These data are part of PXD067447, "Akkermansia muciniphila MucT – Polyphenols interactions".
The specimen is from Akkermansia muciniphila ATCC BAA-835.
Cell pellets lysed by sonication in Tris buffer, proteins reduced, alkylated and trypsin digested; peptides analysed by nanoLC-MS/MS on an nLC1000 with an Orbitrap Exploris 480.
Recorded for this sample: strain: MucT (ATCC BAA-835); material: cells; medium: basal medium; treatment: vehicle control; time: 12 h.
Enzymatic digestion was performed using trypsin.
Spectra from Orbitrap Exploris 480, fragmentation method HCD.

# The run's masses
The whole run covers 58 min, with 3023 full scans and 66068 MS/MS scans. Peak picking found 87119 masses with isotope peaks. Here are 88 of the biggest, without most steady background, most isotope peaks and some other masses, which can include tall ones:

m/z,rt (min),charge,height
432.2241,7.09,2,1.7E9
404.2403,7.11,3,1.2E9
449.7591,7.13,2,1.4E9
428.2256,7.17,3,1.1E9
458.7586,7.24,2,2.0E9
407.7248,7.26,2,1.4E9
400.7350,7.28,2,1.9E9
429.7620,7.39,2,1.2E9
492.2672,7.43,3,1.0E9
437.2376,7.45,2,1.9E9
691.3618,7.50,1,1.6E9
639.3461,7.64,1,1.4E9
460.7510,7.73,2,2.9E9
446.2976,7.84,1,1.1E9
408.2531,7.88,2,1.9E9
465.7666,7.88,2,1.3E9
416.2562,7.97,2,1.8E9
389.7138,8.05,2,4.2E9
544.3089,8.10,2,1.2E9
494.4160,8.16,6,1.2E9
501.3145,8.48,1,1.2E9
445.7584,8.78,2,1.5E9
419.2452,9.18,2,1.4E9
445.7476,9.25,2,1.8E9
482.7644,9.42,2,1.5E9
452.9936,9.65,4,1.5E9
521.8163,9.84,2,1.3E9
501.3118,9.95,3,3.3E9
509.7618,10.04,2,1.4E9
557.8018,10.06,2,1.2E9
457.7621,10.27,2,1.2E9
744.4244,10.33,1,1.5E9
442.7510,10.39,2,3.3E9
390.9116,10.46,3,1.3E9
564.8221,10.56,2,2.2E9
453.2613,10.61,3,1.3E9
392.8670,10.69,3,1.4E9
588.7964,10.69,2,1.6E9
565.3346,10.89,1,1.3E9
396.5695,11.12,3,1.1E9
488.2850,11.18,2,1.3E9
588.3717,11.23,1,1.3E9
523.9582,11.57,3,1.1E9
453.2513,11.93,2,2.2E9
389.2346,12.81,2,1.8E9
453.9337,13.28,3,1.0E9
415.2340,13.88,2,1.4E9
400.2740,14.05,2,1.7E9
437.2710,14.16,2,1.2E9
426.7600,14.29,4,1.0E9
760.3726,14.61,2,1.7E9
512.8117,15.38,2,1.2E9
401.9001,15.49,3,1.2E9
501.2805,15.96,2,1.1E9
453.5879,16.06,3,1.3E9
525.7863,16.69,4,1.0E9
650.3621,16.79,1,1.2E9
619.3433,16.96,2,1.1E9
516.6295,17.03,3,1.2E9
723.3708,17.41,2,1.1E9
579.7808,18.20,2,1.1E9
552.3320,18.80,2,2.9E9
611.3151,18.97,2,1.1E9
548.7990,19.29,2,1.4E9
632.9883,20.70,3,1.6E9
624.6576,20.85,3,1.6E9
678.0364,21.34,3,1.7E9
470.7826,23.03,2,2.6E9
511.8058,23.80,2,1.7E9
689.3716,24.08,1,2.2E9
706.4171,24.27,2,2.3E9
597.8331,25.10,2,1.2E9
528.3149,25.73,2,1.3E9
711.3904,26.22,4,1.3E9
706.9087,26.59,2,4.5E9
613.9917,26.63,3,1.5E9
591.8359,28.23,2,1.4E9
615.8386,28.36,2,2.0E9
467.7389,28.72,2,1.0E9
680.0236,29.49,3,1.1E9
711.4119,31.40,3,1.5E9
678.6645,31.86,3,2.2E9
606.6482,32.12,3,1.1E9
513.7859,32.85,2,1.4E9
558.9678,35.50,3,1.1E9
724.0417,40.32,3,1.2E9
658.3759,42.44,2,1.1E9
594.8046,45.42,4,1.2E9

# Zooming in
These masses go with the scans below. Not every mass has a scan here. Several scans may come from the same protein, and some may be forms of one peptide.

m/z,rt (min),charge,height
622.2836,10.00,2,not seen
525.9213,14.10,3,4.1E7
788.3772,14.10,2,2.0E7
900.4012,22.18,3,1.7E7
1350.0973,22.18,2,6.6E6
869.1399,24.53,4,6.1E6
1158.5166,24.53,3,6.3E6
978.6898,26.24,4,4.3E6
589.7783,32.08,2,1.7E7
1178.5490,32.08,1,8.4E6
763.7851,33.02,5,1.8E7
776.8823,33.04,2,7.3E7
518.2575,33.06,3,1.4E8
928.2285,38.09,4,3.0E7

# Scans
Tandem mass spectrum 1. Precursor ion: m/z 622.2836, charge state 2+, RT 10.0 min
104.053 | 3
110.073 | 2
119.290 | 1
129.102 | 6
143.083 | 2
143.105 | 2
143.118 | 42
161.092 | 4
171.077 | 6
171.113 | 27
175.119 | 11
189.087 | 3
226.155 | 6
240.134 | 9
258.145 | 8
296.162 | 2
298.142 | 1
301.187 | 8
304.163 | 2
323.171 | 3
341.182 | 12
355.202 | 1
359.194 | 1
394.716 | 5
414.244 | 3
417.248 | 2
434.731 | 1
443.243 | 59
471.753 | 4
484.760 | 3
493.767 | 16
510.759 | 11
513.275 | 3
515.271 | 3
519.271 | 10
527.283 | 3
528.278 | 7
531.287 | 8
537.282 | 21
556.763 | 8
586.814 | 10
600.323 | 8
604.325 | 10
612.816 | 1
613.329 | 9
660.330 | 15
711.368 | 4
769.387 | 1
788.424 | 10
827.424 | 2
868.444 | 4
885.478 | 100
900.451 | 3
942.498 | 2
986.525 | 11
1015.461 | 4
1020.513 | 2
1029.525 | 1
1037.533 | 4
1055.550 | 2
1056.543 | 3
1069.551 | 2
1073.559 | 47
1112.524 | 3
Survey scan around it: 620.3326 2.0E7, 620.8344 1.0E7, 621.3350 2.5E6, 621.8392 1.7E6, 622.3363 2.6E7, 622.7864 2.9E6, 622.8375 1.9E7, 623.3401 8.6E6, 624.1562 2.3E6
Marked peaks: imm M (104.053); y1-H2O (129.102); y3 (301.187); y5 (527.283); y11++ (556.763); y9 (900.451); y10 (1015.461); y11 (1112.524)
Suggested sequence: MPDGSTQPEPGK
ID confidence: good
Protein: Glycoside hydrolase family 2 sugar binding (Amuc_0290, B2UMS6)
Likely also present: AVSTPKENIER/2 at m/z 622.34, with b2 (171.113); y1 (175.119); b3 (258.145); y2 (304.163); b4 (359.194); y3 (417.248); y4 (531.287); y5 (660.330); y6 (788.424); b8 (827.424); y7 (885.478); y8 (986.525); b10 (1069.551); y9 (1073.559)

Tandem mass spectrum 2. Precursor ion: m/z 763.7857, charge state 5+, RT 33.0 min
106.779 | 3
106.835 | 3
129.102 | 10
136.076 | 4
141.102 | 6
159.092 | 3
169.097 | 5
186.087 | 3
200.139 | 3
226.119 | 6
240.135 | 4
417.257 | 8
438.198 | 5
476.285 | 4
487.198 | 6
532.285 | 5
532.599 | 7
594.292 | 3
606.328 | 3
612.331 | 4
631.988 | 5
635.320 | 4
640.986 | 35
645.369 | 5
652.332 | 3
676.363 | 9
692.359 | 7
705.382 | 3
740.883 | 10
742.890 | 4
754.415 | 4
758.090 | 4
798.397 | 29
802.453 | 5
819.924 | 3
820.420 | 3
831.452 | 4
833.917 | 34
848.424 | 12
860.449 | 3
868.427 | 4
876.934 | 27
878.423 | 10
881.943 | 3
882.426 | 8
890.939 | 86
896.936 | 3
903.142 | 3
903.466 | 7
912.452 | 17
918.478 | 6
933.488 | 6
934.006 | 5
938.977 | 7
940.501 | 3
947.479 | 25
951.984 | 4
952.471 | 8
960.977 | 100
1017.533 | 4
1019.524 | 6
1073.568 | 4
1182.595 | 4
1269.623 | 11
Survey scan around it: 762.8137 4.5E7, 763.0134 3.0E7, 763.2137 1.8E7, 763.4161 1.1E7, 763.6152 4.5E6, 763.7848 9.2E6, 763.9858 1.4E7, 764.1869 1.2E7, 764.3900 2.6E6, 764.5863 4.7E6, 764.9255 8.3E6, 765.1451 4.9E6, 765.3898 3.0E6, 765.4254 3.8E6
Marked peaks: no assignments
Suggested sequence: unassigned

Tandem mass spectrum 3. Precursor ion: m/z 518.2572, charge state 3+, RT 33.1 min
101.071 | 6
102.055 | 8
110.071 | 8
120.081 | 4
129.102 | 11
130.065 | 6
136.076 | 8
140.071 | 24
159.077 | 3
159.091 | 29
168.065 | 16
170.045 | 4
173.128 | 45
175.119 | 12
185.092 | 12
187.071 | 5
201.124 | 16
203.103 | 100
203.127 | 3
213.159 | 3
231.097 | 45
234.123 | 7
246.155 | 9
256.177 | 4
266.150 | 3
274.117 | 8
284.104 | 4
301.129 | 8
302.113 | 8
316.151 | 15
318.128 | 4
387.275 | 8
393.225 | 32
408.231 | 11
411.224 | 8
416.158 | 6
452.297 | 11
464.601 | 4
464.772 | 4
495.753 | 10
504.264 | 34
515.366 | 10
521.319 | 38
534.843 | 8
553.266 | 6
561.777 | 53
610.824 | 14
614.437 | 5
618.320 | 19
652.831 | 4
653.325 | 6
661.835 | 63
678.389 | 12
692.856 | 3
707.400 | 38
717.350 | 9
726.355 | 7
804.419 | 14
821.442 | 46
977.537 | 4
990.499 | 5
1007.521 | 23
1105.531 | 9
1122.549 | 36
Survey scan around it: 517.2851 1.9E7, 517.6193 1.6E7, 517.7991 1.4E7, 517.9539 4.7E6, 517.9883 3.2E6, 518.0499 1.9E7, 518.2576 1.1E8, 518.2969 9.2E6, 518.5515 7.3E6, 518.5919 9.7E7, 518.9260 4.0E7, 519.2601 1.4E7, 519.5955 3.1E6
Marked peaks: imm E (102.055); imm F (120.081); imm W (159.091); internal SL-CO (173.128); y1 (175.119); internal SL (201.124); a2 (203.103); b2 (231.097); y2 (246.155); internal DW-CO (274.117); internal WN (301.129); internal DW (302.113); internal SLD (316.151); b3 (318.128); y3 (393.225); y6++ (411.224); internal DWN (416.158); y7-NH3++ (495.753); y7++ (504.264); y4 (521.319); y8-NH3++ (553.266); y8++ (561.777); y9++ (618.320); y10-H2O++ (652.831); y10-NH3++ (653.325); y10++ (661.835); y5 (707.400); y11-H2O++ (717.350); y11++ (726.355); y6-NH3 (804.419); y6 (821.442); y7-NH3 (990.499); y7 (1007.521); y8-NH3 (1105.531); y8 (1122.549)
Suggested sequence: TESLDWNWKFAR
ID confidence: firm
Protein: Glycoside hydrolase family 2 sugar binding (Amuc_0290, B2UMS6)
Likely also present: RVPVPEHIYEYAVKLVR/4 at m/z 517.80, with b2 (256.177); b4 (452.297); y4 (515.366); y5 (614.437); b6 (678.389)

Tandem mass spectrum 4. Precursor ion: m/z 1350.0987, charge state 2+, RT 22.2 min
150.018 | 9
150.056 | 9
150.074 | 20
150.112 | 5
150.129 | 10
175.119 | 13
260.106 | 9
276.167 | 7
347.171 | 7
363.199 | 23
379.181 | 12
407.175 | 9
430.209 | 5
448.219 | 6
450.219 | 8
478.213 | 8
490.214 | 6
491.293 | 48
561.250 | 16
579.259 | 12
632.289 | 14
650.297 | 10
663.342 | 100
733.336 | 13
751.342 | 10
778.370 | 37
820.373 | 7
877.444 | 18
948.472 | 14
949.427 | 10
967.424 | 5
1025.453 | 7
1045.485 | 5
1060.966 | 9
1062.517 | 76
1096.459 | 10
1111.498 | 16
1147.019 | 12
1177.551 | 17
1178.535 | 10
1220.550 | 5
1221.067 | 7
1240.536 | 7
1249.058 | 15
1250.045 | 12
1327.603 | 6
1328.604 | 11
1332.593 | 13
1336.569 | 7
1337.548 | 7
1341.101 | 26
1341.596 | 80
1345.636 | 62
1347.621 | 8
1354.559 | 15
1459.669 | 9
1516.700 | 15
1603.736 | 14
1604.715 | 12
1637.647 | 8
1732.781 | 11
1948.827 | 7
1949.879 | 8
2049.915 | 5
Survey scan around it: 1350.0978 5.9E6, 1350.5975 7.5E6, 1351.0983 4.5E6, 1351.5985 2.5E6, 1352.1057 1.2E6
Marked peaks: y1 (175.119); b3 (260.106); y2 (276.167); y3 (363.199); a4 (379.181); b4 (407.175); a5 (450.219); b5 (478.213); y4 (491.293); b6-H2O (561.250); b6 (579.259); b7-H2O (632.289); b7 (650.297); y6 (663.342); b8-H2O (733.336); b8 (751.342); y7 (778.370); b9-H2O (820.373); y8 (877.444); y9 (948.472); b10 (967.424); y20++ (1025.453); y10-NH3 (1045.485); y21++ (1060.966); y10 (1062.517); b11 (1096.459); y22++ (1111.498); y23++ (1147.019); y11 (1177.551); y24++ (1220.550); y25++ (1249.058); y13-NH3 (1328.604); b14-NH3 (1337.548); prec-H2O++ (1341.101); prec-NH3++ (1341.596); y13 (1345.636); b14 (1354.559); y14 (1459.669); y15 (1516.700); y16 (1603.736); y17 (1732.781); y19 (1948.827); y20 (2049.915)
Suggested sequence: AMGFATATSEESGNPADNAVDGDKSTR
ID confidence: firm
Protein: Glycoside hydrolase family 2 sugar binding (Amuc_0290, B2UMS6)

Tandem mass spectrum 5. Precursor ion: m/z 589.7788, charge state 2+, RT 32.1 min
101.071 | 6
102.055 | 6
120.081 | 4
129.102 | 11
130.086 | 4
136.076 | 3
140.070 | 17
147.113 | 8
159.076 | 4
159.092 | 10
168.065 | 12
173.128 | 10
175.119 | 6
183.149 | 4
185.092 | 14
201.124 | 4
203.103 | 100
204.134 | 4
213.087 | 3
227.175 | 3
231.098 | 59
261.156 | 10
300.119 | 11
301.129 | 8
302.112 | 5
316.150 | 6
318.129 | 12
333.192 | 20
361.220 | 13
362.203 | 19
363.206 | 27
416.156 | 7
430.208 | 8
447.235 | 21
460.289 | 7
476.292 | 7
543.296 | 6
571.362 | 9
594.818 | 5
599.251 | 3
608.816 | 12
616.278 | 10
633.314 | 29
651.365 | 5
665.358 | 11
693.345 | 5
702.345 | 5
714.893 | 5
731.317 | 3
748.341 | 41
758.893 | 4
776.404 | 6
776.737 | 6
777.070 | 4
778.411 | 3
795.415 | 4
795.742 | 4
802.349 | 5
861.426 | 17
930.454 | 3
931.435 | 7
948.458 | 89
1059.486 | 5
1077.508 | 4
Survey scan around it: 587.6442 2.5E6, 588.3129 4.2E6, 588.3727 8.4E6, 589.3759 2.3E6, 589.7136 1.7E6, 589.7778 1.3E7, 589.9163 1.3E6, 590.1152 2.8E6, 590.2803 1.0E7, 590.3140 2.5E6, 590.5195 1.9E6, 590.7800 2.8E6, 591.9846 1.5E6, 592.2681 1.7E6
Relative to scan 3, the neutral mass is about 374.21 Da lighter. Shared peaks include that scan's b2 and b3. Moved by the same mass: scan 3's y4 to 147.113 (y1 here), y5 to 333.192 (y2 here), y6 to 447.235 (y3 here), y7 to 633.314 (y4 here), y8 to 748.341 (y5 here).
Marked peaks: imm E (102.055); y1-H2O (129.102); y1-NH3 (130.086); y1 (147.113); imm W (159.092); internal SL-CO (173.128); internal SL (201.124); a2 (203.103); b2-H2O (213.087); b2 (231.098); b3-H2O (300.119); internal WN (301.129); internal DW (302.112); internal SLD (316.150); b3 (318.129); y2 (333.192); internal DWN (416.156); y3-NH3 (430.208); y3 (447.235); y4 (633.314); y5-NH3 (731.317); y5 (748.341); y6 (861.426); y7-H2O (930.454); y7-NH3 (931.435); y7 (948.458); y8-H2O (1059.486); y8 (1077.508)
Suggested sequence: TESLDWNWK
ID confidence: firm
Protein: Glycoside hydrolase family 2 sugar binding (Amuc_0290, B2UMS6)

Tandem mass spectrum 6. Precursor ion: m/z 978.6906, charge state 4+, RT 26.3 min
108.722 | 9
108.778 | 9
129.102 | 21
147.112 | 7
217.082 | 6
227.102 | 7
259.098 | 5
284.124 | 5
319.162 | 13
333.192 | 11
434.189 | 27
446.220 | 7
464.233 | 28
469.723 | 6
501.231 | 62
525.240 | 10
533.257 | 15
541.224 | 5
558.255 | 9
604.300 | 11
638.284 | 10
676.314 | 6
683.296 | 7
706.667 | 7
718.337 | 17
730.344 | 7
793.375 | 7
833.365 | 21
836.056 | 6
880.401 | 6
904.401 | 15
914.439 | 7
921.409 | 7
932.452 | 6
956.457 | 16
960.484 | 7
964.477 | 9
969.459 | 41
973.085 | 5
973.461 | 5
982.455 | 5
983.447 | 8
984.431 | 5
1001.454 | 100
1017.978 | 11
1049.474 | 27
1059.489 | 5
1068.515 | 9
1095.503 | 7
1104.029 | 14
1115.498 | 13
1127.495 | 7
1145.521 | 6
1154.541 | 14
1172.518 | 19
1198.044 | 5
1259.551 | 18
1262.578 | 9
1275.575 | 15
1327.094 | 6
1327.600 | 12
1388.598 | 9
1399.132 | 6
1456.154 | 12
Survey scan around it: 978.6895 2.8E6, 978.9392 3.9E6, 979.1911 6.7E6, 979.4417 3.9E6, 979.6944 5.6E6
Marked peaks: y1-H2O (129.102); y1 (147.112); internal SE (217.082); internal PE (227.102); internal EPG (284.124); y3 (319.162); b3 (333.192); y4 (434.189); b4-H2O (446.220); b4 (464.233); y10++ (501.231); b10++ (525.240); y5 (533.257); y11++ (558.255); y6 (604.300); b12++ (638.284); b6 (676.314); y7 (718.337); y8 (833.365); b17++ (880.401); y9 (904.401); b9 (921.409); b19-H2O++ (973.461); b19++ (982.455); y10-H2O (983.447); y10-NH3 (984.431); y10 (1001.454); b20++ (1017.978); b10 (1049.474); b21-H2O++ (1059.489); b22-NH3++ (1095.503); b22++ (1104.029); y11 (1115.498); b23++ (1154.541); y12 (1172.518); b24++ (1198.044); y13 (1259.551); b25++ (1262.578); b12 (1275.575); b26++ (1327.094); b26++ iso1 (1327.600); y14 (1388.598); b28++ (1399.132); b29++ (1456.154)
Suggested sequence: FGKMPDGSTQPEPGKAMGFATATSEESGNPADNAVDGDK
ID confidence: firm
Protein: Glycoside hydrolase family 2 sugar binding (Amuc_0290, B2UMS6)

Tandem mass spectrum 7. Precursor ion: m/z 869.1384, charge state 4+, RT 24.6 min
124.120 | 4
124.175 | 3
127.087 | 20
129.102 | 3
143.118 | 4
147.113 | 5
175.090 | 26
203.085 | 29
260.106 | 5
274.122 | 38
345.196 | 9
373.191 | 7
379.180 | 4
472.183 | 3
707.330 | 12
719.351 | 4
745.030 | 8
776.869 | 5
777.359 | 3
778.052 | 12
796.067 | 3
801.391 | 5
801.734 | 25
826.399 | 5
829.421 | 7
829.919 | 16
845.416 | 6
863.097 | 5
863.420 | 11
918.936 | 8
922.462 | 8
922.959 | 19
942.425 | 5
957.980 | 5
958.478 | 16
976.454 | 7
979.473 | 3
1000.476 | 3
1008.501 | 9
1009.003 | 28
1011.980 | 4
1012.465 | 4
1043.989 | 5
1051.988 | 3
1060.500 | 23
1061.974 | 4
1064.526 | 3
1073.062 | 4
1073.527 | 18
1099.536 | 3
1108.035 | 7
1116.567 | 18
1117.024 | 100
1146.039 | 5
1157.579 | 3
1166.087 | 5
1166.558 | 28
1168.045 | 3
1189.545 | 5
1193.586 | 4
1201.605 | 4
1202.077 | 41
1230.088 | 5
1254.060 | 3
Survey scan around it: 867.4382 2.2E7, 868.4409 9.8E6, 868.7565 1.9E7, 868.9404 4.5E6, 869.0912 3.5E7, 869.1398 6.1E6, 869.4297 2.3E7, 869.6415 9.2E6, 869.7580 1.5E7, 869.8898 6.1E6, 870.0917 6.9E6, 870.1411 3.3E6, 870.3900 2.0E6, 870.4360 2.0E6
Marked peaks: y1-H2O (129.102); y1 (147.113); a2 (175.090); b2 (203.085); b3 (260.106); y20+++ (707.330); y13++ (719.351); y14++ (776.869); y15++ (826.399); y17++ (918.936); y18++ (976.454); y19++ (1011.980); y20-NH3++ (1051.988); y20++ (1060.500); y22++ (1146.039); y23++ (1189.545); y24++ (1254.060)
Suggested sequence: AMGFATATSEESGNPADNAVDGDKSTRWC[+71.0371]AASGK
ID confidence: speculative
Protein: Glycoside hydrolase family 2 sugar binding (Amuc_0290, B2UMS6), if the peptide is right

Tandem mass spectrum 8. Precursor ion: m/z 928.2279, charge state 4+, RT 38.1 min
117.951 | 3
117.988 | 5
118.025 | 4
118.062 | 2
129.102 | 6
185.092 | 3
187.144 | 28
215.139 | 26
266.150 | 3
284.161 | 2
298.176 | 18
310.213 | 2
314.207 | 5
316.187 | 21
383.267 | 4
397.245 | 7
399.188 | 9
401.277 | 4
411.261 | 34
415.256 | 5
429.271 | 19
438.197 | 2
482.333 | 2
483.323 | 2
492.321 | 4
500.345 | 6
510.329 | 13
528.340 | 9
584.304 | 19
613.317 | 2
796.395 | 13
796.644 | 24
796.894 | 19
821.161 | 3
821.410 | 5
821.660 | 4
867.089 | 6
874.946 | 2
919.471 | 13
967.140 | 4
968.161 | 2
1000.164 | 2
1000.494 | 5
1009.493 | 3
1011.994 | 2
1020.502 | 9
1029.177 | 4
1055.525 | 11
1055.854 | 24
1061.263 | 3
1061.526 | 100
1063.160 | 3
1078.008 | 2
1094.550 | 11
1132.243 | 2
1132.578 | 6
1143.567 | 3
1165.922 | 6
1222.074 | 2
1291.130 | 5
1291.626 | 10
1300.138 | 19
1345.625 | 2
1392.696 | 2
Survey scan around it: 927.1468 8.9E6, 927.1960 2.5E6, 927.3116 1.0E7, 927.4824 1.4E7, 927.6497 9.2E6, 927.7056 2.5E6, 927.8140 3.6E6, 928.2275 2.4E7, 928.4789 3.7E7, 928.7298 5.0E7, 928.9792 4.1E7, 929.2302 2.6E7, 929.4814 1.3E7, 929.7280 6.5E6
Marked peaks: no assignments
Suggested sequence: none found

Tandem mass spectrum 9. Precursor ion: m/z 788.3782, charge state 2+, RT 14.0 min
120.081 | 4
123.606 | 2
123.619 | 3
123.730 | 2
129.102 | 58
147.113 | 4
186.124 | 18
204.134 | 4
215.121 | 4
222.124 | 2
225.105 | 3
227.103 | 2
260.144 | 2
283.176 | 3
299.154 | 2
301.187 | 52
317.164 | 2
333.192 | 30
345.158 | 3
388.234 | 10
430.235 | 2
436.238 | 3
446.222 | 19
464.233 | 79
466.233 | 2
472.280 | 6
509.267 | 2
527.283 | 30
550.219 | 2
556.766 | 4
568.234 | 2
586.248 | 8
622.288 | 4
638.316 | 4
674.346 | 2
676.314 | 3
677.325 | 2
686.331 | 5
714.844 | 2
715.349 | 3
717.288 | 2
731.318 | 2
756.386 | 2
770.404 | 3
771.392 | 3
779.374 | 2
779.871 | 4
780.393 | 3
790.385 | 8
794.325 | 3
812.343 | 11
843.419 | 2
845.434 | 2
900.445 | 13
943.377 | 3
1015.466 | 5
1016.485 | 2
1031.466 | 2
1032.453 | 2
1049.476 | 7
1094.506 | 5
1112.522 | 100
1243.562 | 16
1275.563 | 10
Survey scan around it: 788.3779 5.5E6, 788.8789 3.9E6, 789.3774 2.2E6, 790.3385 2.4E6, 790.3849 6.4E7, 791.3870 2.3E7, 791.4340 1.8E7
Relative to scan 1, this peptide measures about 332.19 Da heavier. Shared peaks include that scan's y3, y5, y9, y10, y11 and y11++.
Marked peaks: imm F (120.081); y1-H2O (129.102); y1 (147.113); y2-H2O (186.124); y2 (204.134); internal PE (227.103); internal KM (260.144); y3-H2O (283.176); y3 (301.187); internal GKM (317.164); b3 (333.192); y4 (430.235); a4 (436.238); b4-H2O (446.222); b4 (464.233); y5-H2O (509.267); y5 (527.283); y11++ (556.766); internal PDGSTQ (586.248); y12++ (622.288); y6-NH3 (638.316); b6 (676.314); y13-H2O++ (677.325); y13++ (686.331); y14++ (714.844); y14++ iso1 (715.349); y7 (756.386); prec-H2O++ (779.374); prec-NH3++ (779.871); y8 (843.419); y9 (900.445); y10 (1015.466); b10-H2O (1031.466); b10-NH3 (1032.453); b10 (1049.476); y11-H2O (1094.506); y11 (1112.522); y12 (1243.562); b12 (1275.563)
Suggested sequence: FGKMPDGSTQPEPGK
ID confidence: firm
Protein: Glycoside hydrolase family 2 sugar binding (Amuc_0290, B2UMS6)

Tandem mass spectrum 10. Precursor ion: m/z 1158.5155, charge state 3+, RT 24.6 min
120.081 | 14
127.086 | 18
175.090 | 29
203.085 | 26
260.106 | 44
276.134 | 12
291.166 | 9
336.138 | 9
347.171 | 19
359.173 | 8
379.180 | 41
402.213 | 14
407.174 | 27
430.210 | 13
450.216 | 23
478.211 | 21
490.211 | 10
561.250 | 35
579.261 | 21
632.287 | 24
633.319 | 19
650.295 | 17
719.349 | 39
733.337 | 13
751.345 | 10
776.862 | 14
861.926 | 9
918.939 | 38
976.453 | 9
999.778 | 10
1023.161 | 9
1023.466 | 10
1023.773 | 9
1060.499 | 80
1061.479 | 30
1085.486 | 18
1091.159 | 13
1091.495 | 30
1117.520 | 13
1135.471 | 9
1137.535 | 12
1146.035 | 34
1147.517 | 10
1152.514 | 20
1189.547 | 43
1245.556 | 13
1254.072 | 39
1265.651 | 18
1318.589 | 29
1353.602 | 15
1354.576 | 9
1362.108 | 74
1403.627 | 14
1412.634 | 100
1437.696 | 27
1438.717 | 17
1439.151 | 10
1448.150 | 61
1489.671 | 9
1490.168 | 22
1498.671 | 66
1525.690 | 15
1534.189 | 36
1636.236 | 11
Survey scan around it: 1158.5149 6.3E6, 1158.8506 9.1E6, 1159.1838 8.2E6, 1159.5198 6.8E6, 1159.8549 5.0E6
Compared with scan 4, the neutral mass is about 774.34 Da heavier. Shared peaks include scan 4's b3, b4, b5, b6, b7, b8 and b14. Shifted by that mass, divided by the ion's charge: scan 4's y3 to 1137.535 (y10 here), y4 to 1265.651 (y11 here), y6 to 1437.696 (y13 here), y20++ to 1412.634 (y27++ here), y21++ to 1448.150 (y28++ here).
Marked peaks: imm F (120.081); a2 (175.090); b2 (203.085); b3 (260.106); internal GFA (276.134); y3 (291.166); internal MGF (336.138); a4 (379.180); b4 (407.174); a5 (450.216); b5 (478.211); b6-H2O (561.250); b6 (579.261); b7-H2O (632.287); y11++ (633.319); b7 (650.295); y13++ (719.349); b8-H2O (733.337); b8 (751.345); y14++ (776.862); y16++ (861.926); y17++ (918.939); y18++ (976.453); y20++ (1060.499); y32+++ (1091.159); y32+++ iso1 (1091.495); y21++ (1117.520); y10 (1137.535); y22++ (1146.035); prec-H2O+++ (1152.514); y23++ (1189.547); y24-NH3++ (1245.556); y24++ (1254.072); y11 (1265.651); y25++ (1318.589); y26-NH3++ (1353.602); b14 (1354.576); y26++ (1362.108); y27-H2O++ (1403.627); y27++ (1412.634); y13 (1437.696); y28-H2O++ (1439.151); y28++ (1448.150); y29-H2O++ (1489.671); y29-NH3++ (1490.168); y29++ (1498.671); y30-NH3++ (1525.690); y30++ (1534.189); y32++ (1636.236)
Suggested sequence: AMGFATATSEESGNPADNAVDGDKSTRWC[+71.0371]AASGK
ID confidence: fair
Protein: Glycoside hydrolase family 2 sugar binding (Amuc_0290, B2UMS6), if the peptide is right

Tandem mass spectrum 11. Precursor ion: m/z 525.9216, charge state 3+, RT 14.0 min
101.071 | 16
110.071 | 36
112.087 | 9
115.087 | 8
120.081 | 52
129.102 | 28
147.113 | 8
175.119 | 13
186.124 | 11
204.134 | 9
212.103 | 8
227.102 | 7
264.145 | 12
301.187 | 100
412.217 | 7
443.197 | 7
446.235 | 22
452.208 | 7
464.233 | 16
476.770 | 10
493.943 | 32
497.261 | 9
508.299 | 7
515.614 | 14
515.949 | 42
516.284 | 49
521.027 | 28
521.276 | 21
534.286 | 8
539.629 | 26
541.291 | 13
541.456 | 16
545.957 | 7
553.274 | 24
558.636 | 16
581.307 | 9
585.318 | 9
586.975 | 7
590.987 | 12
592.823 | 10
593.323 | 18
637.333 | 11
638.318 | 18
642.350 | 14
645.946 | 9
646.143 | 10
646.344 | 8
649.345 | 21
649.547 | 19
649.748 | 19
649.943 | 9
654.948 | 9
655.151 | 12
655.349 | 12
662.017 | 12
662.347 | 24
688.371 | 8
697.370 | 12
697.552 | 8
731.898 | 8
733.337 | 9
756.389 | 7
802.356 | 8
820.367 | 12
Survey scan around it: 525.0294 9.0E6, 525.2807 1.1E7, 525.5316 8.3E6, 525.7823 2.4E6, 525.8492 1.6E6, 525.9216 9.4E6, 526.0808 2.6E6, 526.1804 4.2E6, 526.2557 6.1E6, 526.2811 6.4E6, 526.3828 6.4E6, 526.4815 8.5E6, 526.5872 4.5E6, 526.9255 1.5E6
Same neutral mass as scan 9, in a different charge state and at about the same time. The peaks in common include scan 9's b4, y1, y2, y3 and y7.
Marked peaks: imm Q (101.071); imm F (120.081); y1-H2O (129.102); y1 (147.113); y2-H2O (186.124); y2 (204.134); y5++ (264.145); y3 (301.187); y4-H2O (412.217); b9-H2O++ (452.208); b4 (464.233); y6-H2O (637.333); y6-NH3 (638.318); b7 (733.337); y7 (756.389); b8-H2O (802.356); b8 (820.367)
Suggested sequence: FGKMPDGSTQPEPGK
ID confidence: firm
Protein: Glycoside hydrolase family 2 sugar binding (Amuc_0290, B2UMS6)

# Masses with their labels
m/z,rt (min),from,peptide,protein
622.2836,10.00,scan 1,MPDGSTQPEPGK,Glycoside hydrolase family 2 sugar binding (B2UMS6)
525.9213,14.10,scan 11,FGKMPDGSTQPEPGK,Glycoside hydrolase family 2 sugar binding (B2UMS6)
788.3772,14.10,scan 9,FGKMPDGSTQPEPGK,Glycoside hydrolase family 2 sugar binding (B2UMS6)
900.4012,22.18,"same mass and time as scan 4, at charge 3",AMGFATATSEESGNPADNAVDGDKSTR,Glycoside hydrolase family 2 sugar binding (B2UMS6)
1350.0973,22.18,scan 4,AMGFATATSEESGNPADNAVDGDKSTR,Glycoside hydrolase family 2 sugar binding (B2UMS6)
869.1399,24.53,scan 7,AMGFATATSEESGNPADNAVDGDKSTRWC[+71.0371]AASGK (only a guess),"Glycoside hydrolase family 2 sugar binding (B2UMS6), if the peptide is right"
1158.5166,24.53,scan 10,AMGFATATSEESGNPADNAVDGDKSTRWC[+71.0371]AASGK (uncertain),"Glycoside hydrolase family 2 sugar binding (B2UMS6), if the peptide is right"
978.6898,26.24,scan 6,FGKMPDGSTQPEPGKAMGFATATSEESGNPADNAVDGDK,Glycoside hydrolase family 2 sugar binding (B2UMS6)
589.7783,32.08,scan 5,TESLDWNWK,Glycoside hydrolase family 2 sugar binding (B2UMS6)
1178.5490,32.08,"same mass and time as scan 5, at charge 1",TESLDWNWK,Glycoside hydrolase family 2 sugar binding (B2UMS6)
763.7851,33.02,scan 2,unknown,-
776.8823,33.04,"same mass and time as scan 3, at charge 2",TESLDWNWKFAR,Glycoside hydrolase family 2 sugar binding (B2UMS6)
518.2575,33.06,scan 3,TESLDWNWKFAR,Glycoside hydrolase family 2 sugar binding (B2UMS6)
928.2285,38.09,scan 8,unknown,-

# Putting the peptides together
- Scans 1, 3, 4, 5, 6, 9 and 11: 6 peptides of Glycoside hydrolase family 2 sugar binding (Amuc_0290, B2UMS6). These scans cover residues 30-83 of its 986 residues. Scans 7 and 10 may belong here too.